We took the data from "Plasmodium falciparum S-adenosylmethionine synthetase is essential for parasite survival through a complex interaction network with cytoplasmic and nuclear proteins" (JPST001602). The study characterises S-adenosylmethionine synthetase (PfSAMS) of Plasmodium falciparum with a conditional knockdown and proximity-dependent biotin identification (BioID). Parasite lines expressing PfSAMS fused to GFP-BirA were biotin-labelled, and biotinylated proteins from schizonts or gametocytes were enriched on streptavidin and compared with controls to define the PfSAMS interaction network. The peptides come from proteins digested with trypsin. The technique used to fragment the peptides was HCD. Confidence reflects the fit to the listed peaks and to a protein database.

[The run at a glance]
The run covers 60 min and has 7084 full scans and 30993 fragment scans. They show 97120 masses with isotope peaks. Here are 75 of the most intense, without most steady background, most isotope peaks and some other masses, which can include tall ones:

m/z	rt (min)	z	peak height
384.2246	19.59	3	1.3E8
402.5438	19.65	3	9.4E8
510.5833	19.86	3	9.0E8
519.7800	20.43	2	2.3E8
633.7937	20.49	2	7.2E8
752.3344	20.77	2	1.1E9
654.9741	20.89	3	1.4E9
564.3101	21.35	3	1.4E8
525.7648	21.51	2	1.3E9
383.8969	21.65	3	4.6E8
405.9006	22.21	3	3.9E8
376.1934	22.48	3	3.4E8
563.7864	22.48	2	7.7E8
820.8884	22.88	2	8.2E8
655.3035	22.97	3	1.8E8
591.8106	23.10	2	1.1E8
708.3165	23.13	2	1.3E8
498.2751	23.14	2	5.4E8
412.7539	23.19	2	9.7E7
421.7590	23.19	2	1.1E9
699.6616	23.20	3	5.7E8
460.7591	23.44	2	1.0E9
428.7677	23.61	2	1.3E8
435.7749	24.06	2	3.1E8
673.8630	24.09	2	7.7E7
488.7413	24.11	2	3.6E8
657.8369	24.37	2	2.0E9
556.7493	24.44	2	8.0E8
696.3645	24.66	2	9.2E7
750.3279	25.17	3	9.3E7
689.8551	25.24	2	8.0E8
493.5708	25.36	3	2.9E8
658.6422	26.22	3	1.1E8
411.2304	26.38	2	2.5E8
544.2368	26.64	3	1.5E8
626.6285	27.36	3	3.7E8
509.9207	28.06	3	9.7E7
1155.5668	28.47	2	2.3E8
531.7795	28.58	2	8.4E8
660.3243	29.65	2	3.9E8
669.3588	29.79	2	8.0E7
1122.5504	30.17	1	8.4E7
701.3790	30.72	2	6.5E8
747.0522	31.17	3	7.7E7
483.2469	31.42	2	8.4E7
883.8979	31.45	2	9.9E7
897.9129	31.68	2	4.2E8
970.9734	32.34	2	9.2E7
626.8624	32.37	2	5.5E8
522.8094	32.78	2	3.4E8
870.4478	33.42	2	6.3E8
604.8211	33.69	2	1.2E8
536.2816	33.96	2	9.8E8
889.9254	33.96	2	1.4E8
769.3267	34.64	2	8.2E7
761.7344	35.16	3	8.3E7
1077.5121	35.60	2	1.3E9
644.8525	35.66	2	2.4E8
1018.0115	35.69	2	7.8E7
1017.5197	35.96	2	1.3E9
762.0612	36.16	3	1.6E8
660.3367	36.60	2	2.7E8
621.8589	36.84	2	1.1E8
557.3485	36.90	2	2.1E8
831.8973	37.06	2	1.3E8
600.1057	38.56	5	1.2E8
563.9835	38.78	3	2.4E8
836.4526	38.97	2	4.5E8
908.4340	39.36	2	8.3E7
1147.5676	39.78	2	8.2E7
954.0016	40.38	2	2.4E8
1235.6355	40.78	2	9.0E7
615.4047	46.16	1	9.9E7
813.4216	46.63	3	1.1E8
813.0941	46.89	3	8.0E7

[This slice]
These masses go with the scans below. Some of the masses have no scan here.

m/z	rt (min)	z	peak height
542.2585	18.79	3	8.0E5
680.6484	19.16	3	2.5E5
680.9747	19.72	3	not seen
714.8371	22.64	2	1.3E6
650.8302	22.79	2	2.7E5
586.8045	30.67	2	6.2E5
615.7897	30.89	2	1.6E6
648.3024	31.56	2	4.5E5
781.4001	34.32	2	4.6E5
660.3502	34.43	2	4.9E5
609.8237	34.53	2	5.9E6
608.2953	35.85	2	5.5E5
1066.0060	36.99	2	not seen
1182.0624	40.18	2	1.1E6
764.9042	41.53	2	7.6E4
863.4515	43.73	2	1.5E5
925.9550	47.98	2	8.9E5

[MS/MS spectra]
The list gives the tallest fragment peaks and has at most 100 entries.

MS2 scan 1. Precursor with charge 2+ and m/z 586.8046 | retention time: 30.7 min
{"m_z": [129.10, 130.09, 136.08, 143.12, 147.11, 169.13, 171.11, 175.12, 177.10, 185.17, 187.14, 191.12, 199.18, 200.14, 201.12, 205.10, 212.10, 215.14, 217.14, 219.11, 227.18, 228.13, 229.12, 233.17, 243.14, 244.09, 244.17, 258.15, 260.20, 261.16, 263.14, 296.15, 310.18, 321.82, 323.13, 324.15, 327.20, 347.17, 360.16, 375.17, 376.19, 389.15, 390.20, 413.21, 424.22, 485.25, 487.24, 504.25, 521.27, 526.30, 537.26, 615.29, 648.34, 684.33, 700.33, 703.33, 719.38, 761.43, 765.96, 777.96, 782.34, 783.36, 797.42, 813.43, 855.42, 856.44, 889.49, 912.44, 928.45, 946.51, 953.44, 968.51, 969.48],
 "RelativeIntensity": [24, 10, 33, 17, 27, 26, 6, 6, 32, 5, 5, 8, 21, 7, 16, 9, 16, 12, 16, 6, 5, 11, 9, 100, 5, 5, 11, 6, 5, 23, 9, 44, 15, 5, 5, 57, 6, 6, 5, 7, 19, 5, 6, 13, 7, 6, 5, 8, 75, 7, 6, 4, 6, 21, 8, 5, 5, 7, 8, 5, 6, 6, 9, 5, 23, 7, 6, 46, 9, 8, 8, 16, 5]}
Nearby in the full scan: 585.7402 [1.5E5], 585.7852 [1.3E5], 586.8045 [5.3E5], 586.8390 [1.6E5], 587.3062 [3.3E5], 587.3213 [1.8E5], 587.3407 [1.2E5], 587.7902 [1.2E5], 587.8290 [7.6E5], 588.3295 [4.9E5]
Annotated peaks:
m/z 233.17: a2
m/z 521.27: y4
m/z 912.44: y7
m/z 136.08: imm(Y)
m/z 147.11: y1
m/z 129.10: y1-H2O
m/z 261.16: b2
m/z 684.33: y5
m/z 376.19: b3
m/z 310.18: y2
m/z 130.09: y1-NH3
m/z 797.42: y6
m/z 504.25: y4-NH3
m/z 424.22: y3
m/z 375.17: internal YPN
What it could be: {"FIDIYPNYK": 0.99}

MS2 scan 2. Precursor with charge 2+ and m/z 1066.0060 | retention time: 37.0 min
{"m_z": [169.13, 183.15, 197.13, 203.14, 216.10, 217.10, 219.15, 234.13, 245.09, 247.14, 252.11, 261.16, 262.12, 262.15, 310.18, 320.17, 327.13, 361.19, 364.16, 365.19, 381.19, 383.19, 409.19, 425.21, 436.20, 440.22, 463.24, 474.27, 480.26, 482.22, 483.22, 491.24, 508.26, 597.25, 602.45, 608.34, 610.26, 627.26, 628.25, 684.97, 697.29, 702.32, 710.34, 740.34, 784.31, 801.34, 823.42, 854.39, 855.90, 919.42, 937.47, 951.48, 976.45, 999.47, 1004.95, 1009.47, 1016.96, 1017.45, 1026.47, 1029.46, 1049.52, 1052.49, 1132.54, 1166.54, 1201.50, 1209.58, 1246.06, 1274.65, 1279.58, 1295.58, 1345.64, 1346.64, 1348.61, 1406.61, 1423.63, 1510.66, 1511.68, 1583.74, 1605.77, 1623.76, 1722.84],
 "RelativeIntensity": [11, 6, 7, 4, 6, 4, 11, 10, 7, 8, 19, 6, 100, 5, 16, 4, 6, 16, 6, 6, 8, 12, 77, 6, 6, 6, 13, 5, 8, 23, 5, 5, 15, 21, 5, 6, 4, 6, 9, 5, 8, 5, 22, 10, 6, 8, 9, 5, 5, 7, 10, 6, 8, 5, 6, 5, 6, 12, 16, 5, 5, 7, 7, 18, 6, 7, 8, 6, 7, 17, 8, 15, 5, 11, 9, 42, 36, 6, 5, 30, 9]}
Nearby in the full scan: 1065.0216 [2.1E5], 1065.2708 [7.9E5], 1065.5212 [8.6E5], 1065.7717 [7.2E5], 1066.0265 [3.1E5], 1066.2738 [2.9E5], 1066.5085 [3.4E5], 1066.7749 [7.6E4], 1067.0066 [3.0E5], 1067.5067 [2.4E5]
Annotated peaks:
m/z 262.12: b2
m/z 409.19: b3
m/z 1510.66: y13
m/z 1623.76: y14
m/z 482.22: y4
m/z 710.34: y6
m/z 597.25: y5
m/z 1166.54: y10
m/z 1295.58: y11
m/z 310.18: y2
m/z 361.19: internal NFV
m/z 508.26: b4
m/z 219.15: internal FV-CO
m/z 1406.61: y12-NH3
m/z 937.47: y8
m/z 234.13: a2
m/z 823.42: y7
m/z 1722.84: y15
m/z 1423.63: y12
m/z 480.26: a4
m/z 247.14: internal FV
m/z 381.19: a3
m/z 1052.49: y9
m/z 245.09: b2-NH3
m/z 216.10: internal SQ
m/z 425.21: y3
m/z 1605.77: y14-H2O
m/z 491.24: b4-NH3
m/z 474.27: internal NFVL
What it could be: {"FNFVLSQENDNLLDGDYK": 0.99}

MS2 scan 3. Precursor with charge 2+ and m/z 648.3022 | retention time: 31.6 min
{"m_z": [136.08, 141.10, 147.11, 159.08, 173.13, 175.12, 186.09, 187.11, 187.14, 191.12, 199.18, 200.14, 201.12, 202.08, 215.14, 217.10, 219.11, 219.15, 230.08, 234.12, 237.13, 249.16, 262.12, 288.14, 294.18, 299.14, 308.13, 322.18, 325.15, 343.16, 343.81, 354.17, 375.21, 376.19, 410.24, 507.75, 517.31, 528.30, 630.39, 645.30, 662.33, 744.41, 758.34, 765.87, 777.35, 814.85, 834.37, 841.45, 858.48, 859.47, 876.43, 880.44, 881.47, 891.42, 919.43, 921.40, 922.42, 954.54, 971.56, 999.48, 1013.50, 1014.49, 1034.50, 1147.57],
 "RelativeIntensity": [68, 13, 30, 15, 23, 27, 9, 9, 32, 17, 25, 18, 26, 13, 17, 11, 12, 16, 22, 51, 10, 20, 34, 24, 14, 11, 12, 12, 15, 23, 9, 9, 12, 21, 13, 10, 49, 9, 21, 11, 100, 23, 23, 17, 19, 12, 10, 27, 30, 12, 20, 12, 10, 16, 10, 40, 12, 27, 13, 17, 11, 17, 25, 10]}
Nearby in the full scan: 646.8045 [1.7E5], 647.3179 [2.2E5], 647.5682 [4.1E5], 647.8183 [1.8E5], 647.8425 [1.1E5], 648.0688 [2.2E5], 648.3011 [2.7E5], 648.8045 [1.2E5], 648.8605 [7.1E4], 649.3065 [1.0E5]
Annotated peaks:
m/z 136.08: imm(Y)
m/z 234.12: a2
m/z 921.40: y7
m/z 262.12: b2
m/z 147.11: y1
m/z 1034.50: y8
m/z 758.34: y6
m/z 294.18: y2
m/z 375.21: b3
What it could be: {"NFIYYADDFK": 0.98}

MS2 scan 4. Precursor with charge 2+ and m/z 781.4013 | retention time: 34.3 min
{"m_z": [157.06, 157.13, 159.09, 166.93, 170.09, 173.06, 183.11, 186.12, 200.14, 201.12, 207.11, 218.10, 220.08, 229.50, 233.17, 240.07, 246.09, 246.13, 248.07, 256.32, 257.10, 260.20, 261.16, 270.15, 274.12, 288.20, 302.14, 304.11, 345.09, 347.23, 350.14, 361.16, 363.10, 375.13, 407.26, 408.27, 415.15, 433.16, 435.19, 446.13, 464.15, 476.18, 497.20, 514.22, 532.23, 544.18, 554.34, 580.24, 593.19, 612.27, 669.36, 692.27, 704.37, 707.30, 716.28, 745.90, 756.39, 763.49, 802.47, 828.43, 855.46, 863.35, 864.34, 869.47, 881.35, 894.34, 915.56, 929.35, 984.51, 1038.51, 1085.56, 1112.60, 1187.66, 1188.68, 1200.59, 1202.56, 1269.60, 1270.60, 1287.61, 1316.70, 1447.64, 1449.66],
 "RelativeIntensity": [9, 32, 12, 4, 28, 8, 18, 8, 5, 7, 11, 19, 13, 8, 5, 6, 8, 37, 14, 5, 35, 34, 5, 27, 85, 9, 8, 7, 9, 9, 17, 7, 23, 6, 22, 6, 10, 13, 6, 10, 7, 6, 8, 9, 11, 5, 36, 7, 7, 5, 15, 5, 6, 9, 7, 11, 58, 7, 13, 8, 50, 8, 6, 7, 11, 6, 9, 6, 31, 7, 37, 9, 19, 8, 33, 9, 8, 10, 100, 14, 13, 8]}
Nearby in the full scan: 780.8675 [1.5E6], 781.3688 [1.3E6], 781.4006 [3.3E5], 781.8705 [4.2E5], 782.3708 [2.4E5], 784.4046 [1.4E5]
Annotated peaks:
m/z 260.20: y2
m/z 218.10: a2
m/z 1187.66: y11
m/z 1316.70: y12
m/z 802.47: y7
m/z 915.56: y8
m/z 347.23: y3
m/z 375.13: b3
What it could be: {"NMEGTNINLLDSIK": 0.90}
Further peaks fit a co-eluting peptide: LC(+57.02)SDTEVSDFFIK (2+, m/z 780.87): b2 274.12, b3 361.16, y3 407.26, b4 476.18, y4 554.34, y5 669.36, y6 756.39, y7 855.46, y8 984.51, y11 1287.61, y12 1447.64

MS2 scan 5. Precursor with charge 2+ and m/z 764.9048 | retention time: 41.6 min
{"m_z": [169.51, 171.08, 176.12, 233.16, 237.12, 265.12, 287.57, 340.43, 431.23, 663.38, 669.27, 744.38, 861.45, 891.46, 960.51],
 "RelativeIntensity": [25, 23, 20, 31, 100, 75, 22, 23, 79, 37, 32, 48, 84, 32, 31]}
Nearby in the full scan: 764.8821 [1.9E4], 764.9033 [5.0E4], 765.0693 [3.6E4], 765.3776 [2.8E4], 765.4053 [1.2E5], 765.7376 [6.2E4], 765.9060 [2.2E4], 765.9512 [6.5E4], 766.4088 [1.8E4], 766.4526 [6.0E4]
Annotated peaks:
m/z 237.12: a2
m/z 265.12: b2
m/z 744.38: y6
m/z 891.46: y7
What it could be: {"TYIFIFPEELEK": 0.90}

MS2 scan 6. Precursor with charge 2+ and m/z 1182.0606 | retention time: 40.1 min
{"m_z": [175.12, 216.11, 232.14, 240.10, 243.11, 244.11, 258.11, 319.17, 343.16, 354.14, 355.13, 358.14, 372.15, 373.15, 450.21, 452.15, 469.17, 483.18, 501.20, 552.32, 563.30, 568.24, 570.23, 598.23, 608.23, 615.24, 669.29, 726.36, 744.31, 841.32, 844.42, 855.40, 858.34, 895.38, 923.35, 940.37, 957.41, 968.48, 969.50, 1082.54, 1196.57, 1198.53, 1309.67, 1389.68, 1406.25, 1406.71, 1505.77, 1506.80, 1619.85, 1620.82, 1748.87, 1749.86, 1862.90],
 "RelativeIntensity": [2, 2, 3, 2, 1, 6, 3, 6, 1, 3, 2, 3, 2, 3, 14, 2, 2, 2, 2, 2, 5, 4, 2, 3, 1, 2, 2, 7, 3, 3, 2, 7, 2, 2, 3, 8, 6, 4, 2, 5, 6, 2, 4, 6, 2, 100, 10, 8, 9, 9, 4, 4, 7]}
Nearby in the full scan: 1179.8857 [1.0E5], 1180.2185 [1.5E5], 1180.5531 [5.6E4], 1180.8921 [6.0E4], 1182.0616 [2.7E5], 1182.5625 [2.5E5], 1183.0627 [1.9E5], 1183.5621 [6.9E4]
Annotated peaks:
m/z 1406.71: y12
m/z 450.21: y4
m/z 1505.77: y13
m/z 1619.85: y14
m/z 940.37: b8-NH3
m/z 726.36: y6
m/z 855.40: y7
m/z 1862.90: y16
m/z 1389.68: y12-NH3
m/z 957.41: b8
m/z 244.11: b2
m/z 319.17: y3
m/z 1196.57: y10
m/z 563.30: y5
m/z 1082.54: y9
m/z 1309.67: y11
m/z 1748.87: y15
m/z 968.48: y8
m/z 232.14: y2
m/z 373.15: b3
m/z 841.32: b7-NH3
m/z 598.23: b5-NH3
m/z 744.31: b6
m/z 358.14: internal NEN
m/z 354.14: internal EQN-H2O
m/z 258.11: internal EQ
m/z 240.10: internal EQ-H2O
m/z 552.32: internal PLNNI
m/z 501.20: b4
m/z 858.34: b7
m/z 615.24: b5
m/z 372.15: internal EQN
m/z 216.11: a2
m/z 175.12: y1
m/z 343.16: internal ENV
m/z 243.11: internal QN
What it could be: {"GWEQNENVPLNNIEYIMSGR": 0.99}

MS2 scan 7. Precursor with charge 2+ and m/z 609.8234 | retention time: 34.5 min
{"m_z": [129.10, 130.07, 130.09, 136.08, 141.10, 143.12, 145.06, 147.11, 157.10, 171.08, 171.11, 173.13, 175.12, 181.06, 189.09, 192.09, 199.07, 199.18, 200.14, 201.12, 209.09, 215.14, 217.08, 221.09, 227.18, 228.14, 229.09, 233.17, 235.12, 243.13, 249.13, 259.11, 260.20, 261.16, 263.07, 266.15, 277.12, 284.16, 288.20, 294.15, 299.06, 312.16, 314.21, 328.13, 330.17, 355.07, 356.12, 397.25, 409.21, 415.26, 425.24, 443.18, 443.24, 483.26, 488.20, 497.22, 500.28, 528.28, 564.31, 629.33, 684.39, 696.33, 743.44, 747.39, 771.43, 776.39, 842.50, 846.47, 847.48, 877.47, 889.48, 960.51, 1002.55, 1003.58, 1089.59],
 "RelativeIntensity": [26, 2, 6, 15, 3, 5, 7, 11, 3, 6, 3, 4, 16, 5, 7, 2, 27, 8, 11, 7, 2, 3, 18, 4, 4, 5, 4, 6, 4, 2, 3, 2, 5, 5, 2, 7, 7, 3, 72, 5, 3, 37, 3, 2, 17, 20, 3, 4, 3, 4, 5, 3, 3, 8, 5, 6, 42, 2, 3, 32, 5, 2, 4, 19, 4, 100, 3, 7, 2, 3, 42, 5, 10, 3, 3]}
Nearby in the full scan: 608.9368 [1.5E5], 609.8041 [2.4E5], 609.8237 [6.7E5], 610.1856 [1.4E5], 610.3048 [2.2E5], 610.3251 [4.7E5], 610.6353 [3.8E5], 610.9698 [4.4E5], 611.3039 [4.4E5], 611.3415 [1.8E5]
Annotated peaks:
m/z 776.39: y6
m/z 288.20: y2
m/z 889.48: y7
m/z 500.28: y4
m/z 312.16: b3-H2O
m/z 629.33: y5
m/z 199.07: b2-H2O
m/z 217.08: b2
m/z 330.17: b3
m/z 175.12: y1
m/z 199.18: internal LL-CO
m/z 483.26: y4-NH3
m/z 189.09: a2
m/z 277.12: internal FE
m/z 201.12: internal SL
m/z 233.17: internal LF-CO
m/z 425.24: b4-H2O
m/z 261.16: internal LF
m/z 227.18: internal LL
m/z 173.13: internal SL-CO
m/z 314.21: internal SLL
m/z 259.11: internal FE-H2O
What it could be: {"ESLLFEPDLR": 0.99}

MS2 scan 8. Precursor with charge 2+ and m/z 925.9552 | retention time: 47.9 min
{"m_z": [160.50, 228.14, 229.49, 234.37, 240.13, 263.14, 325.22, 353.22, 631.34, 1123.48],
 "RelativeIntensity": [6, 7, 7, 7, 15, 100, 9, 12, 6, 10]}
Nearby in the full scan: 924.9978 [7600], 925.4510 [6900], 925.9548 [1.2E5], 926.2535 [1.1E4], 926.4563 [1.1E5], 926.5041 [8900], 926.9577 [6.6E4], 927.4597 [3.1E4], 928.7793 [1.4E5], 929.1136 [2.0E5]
Annotated peaks:
m/z 263.14: y2
m/z 240.13: internal PAA
m/z 353.22: internal IPAA
m/z 1123.48: b9
m/z 228.14: b2
What it could be: {"NLEDSYTNWIPAAIPF": 0.60, "anything else": 0.40}

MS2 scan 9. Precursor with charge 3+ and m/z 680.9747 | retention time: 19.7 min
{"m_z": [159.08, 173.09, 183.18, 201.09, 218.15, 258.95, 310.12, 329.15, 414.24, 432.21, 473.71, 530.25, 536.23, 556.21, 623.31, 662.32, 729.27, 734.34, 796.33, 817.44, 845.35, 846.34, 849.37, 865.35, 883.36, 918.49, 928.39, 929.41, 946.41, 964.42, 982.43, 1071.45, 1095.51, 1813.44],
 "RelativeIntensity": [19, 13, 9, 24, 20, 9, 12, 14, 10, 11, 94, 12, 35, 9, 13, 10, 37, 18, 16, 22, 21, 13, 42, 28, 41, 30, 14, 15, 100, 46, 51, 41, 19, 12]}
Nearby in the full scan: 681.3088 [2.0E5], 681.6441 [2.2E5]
Annotated peaks:
m/z 946.41: y9
m/z 473.71: y9++
m/z 982.43: b9
m/z 964.42: b9-H2O
m/z 849.37: y8
m/z 883.36: b8
m/z 865.35: b8-H2O
m/z 218.15: y2
m/z 1095.51: b10
m/z 734.34: y7
m/z 796.33: b7
m/z 929.41: y9-NH3
m/z 928.39: y9-H2O
m/z 623.31: y12++
m/z 530.25: y10++
What it could be: {"NNVTHDDSVLPN(+0.98)GNETDAK": 0.85, "anything else": 0.15}

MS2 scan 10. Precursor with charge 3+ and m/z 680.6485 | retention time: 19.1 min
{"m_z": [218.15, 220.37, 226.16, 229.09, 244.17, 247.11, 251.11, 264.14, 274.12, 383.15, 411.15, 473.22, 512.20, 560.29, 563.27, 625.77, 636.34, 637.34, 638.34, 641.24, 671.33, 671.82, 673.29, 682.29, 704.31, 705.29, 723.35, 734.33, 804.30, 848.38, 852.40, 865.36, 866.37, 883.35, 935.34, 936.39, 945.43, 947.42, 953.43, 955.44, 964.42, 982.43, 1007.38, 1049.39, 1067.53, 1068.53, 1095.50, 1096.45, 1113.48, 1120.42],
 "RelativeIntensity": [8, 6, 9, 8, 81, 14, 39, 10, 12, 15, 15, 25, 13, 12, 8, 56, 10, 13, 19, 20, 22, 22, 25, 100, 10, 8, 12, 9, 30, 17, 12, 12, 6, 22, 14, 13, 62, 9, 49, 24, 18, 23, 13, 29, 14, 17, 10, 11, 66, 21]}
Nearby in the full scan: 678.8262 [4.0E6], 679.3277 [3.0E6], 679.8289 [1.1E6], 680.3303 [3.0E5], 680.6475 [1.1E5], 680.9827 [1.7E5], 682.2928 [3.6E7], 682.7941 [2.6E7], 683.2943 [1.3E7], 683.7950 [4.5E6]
Compared with scan 9, this peptide measures about 0.98 Da lighter. The peaks in common include scan 9's b8, b9, b10, y2 and y7. Moved by the same mass, divided by the ion's charge: scan 9's y8 to 848.38, y9 to 945.43, y9++ to 473.22.
Annotated peaks:
m/z 945.43: y9
m/z 473.22: y9++
m/z 982.43: b9
m/z 671.82: y13-NH3++
m/z 671.33: y13-H2O++
m/z 883.35: b8
m/z 964.42: b9-H2O
m/z 848.38: y8
m/z 865.36: b8-H2O
m/z 1095.50: b10
m/z 947.42: b18++
m/z 734.33: y7
m/z 218.15: y2
m/z 563.27: y5
m/z 229.09: b2
What it could be: {"NNVTHDDSVLPNGNETDAK": 0.99}

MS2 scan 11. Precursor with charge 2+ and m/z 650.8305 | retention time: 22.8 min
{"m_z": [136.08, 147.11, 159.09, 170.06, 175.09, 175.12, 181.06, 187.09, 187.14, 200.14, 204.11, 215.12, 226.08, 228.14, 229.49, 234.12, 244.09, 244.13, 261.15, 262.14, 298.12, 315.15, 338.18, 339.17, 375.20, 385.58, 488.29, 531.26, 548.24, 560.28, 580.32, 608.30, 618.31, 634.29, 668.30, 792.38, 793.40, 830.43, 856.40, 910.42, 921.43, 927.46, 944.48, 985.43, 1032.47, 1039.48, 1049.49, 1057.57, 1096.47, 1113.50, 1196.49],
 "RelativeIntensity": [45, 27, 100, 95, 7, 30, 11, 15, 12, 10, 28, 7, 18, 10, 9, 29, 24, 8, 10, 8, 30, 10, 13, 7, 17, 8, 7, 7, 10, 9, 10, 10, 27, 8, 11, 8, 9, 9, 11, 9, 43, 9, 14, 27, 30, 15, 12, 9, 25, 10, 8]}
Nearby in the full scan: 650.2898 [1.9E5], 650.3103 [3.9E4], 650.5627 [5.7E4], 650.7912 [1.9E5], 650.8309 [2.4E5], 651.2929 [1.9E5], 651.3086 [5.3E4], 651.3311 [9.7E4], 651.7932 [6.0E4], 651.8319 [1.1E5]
Annotated peaks:
m/z 147.11: y1
m/z 244.09: b2
m/z 226.08: b2-H2O
m/z 375.20: y3
m/z 944.48: y8
m/z 261.15: y2
m/z 927.46: y8-NH3
m/z 830.43: y7
m/z 1057.57: y9
m/z 244.13: y2-NH3
m/z 488.29: y4
m/z 339.17: b3-H2O
What it could be: {"ENLNNDLLNNK": 0.98}

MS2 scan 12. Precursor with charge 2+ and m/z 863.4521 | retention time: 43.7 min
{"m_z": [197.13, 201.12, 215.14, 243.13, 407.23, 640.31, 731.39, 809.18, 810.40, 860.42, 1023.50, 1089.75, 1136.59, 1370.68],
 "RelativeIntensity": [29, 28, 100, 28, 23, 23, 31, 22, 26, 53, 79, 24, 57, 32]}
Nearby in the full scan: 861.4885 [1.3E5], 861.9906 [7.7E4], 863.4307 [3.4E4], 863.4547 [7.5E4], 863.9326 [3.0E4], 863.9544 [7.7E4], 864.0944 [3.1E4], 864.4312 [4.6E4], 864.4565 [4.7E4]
Annotated peaks:
m/z 215.14: a2
m/z 1023.50: y8
m/z 1136.59: y9
m/z 860.42: y7
m/z 1370.68: y11
m/z 731.39: y6
m/z 243.13: b2
m/z 201.12: internal LS
What it could be: {"EILSFLYENIDELK": 0.90}

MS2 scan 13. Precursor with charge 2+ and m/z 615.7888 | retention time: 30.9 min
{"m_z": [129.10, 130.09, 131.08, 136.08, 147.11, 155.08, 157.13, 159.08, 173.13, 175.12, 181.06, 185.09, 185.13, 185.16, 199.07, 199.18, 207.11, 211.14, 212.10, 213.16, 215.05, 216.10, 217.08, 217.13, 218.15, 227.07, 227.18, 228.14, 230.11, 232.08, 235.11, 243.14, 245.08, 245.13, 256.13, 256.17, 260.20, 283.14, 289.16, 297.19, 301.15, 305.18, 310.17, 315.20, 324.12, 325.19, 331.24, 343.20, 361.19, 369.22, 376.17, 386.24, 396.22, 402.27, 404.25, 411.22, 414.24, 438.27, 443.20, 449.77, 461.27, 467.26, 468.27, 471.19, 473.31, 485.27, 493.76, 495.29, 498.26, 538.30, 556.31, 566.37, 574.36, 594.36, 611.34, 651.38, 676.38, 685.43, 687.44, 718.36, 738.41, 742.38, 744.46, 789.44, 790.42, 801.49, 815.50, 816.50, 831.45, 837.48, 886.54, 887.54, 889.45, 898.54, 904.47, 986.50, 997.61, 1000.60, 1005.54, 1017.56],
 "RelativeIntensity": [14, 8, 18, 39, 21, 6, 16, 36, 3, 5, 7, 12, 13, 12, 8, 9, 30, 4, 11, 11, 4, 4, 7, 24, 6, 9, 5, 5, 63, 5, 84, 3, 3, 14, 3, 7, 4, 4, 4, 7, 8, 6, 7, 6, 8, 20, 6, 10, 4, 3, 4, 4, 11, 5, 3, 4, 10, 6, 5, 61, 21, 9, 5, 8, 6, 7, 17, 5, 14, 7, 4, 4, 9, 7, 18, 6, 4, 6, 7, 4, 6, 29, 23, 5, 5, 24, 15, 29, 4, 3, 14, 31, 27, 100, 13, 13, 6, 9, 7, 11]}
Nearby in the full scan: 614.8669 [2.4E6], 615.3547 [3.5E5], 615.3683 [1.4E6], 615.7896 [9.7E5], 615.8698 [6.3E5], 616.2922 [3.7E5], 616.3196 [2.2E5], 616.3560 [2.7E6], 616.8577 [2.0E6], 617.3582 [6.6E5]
Annotated peaks:
m/z 136.08: imm(Y)
m/z 742.38: y6
m/z 889.45: y7
m/z 147.11: y1
m/z 611.34: y5
m/z 493.76: y8++
m/z 129.10: y1-H2O
m/z 498.26: y4
m/z 986.50: y8
m/z 227.07: b2-H2O
m/z 130.09: y1-NH3
m/z 324.12: b3-H2O
m/z 471.19: b4-H2O
m/z 217.08: a2
m/z 310.17: y2
m/z 411.22: y3
m/z 245.08: b2
What it could be: {"EDPFMLSTYK": 0.99}
Further peaks fit a co-eluting peptide: YAVPGGLIGVGTK (2+, m/z 616.36): b2 235.11, y3 305.18, y4 404.25, y5 461.27, y6 574.36, y7 687.44, y8 744.46, y9 801.49, y10 898.54, y11 997.61

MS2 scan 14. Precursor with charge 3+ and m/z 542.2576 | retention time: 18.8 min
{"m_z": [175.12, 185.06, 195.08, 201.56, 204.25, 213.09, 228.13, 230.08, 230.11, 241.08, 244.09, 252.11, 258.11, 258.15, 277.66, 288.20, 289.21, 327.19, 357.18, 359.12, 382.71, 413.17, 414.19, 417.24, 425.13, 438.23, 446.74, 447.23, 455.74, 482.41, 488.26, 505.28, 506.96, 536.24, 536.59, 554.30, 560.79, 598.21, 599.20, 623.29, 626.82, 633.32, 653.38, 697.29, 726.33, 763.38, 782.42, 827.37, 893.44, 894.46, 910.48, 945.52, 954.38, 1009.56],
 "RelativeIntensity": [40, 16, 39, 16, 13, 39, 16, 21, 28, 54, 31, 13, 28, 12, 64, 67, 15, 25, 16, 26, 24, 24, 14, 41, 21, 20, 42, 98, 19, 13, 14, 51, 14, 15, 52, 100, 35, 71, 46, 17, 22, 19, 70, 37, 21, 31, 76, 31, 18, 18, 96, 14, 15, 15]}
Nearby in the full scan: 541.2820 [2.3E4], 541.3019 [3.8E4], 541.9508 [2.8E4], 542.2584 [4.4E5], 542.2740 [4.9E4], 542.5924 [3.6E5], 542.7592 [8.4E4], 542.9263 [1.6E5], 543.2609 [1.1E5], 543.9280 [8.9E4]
Annotated peaks:
m/z 554.30: y4
m/z 447.23: y7-NH3++
m/z 910.48: y7
m/z 782.42: y6
m/z 598.21: b5-H2O
m/z 653.38: y5
m/z 288.20: y2
m/z 277.66: y4++
m/z 241.08: b2-NH3
m/z 536.59: precursor-NH3+++
m/z 505.28: y8++
m/z 599.20: b5-NH3
m/z 446.74: y7-H2O++
m/z 417.24: y3
m/z 175.12: y1
m/z 697.29: b6-H2O
m/z 560.79: y9-H2O++
m/z 244.09: internal NE
m/z 258.11: b2
m/z 230.11: a2
m/z 359.12: internal EDN
m/z 327.19: y5++
m/z 382.71: y6-H2O++
m/z 626.82: y10++
m/z 230.08: internal DN
m/z 455.74: y7++
m/z 893.44: y7-NH3
m/z 357.18: internal EVQ
m/z 228.13: internal VQ
m/z 954.38: b8-H2O
What it could be: {"QEDNEVQEVHEIR": 0.99}

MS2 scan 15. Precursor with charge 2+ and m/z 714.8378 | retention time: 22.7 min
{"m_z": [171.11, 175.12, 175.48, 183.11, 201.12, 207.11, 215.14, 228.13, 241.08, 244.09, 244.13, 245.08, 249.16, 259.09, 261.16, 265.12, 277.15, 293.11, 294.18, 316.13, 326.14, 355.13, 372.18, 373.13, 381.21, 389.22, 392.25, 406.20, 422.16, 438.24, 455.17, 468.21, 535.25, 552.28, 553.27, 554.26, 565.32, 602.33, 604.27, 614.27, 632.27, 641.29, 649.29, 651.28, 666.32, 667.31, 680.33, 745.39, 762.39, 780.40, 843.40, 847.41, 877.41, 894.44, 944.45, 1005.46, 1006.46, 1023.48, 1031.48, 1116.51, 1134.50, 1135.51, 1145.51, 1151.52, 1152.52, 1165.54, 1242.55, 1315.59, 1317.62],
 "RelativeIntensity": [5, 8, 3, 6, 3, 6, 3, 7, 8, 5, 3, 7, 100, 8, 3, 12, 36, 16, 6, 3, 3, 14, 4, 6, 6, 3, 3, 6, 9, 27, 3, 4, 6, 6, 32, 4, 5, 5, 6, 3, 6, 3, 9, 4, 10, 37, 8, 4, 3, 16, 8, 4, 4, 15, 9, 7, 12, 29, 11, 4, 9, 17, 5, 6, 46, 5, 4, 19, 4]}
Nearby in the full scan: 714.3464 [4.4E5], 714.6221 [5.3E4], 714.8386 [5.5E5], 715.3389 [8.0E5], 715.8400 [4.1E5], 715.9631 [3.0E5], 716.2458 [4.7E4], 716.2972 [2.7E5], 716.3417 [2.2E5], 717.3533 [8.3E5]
Annotated peaks:
m/z 249.16: a2
m/z 1152.52: y10
m/z 667.31: y6
m/z 277.15: b2
m/z 553.27: y5
m/z 1023.48: y9
m/z 438.24: y4
m/z 1315.59: y11
m/z 1135.51: b10
m/z 780.40: y7
m/z 293.11: internal YE
m/z 894.44: y8
m/z 1006.46: y9-NH3
m/z 265.12: internal YE-CO
m/z 1134.50: y10-H2O
m/z 649.29: b5
m/z 422.16: internal YEE
m/z 241.08: internal EE-H2O
m/z 259.09: internal EE
m/z 228.13: internal NL
m/z 1005.46: y9-H2O
m/z 406.20: b3
m/z 632.27: b5-NH3
m/z 535.25: b4
m/z 294.18: y2
m/z 381.21: y3
m/z 244.09: internal EN
m/z 877.41: y8-NH3
m/z 762.39: y7-H2O
What it could be: {"IYEENLNN(+0.98)GSFK": 0.98}

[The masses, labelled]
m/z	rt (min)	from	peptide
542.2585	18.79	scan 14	QEDNEVQEVHEIR
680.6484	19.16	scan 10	NNVTHDDSVLPNGNETDAK
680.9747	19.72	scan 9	NNVTHDDSVLPN(+0.98)GNETDAK
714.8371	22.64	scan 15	IYEENLNN(+0.98)GSFK
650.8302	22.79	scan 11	ENLNNDLLNNK
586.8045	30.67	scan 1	FIDIYPNYK
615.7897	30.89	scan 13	EDPFMLSTYK
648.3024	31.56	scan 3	NFIYYADDFK
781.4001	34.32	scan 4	NMEGTNINLLDSIK
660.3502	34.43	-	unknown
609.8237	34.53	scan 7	ESLLFEPDLR
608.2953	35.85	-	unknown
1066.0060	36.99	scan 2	FNFVLSQENDNLLDGDYK
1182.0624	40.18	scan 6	GWEQNENVPLNNIEYIMSGR
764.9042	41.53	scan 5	TYIFIFPEELEK
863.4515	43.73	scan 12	EILSFLYENIDELK
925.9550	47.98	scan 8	NLEDSYTNWIPAAIPF (uncertain)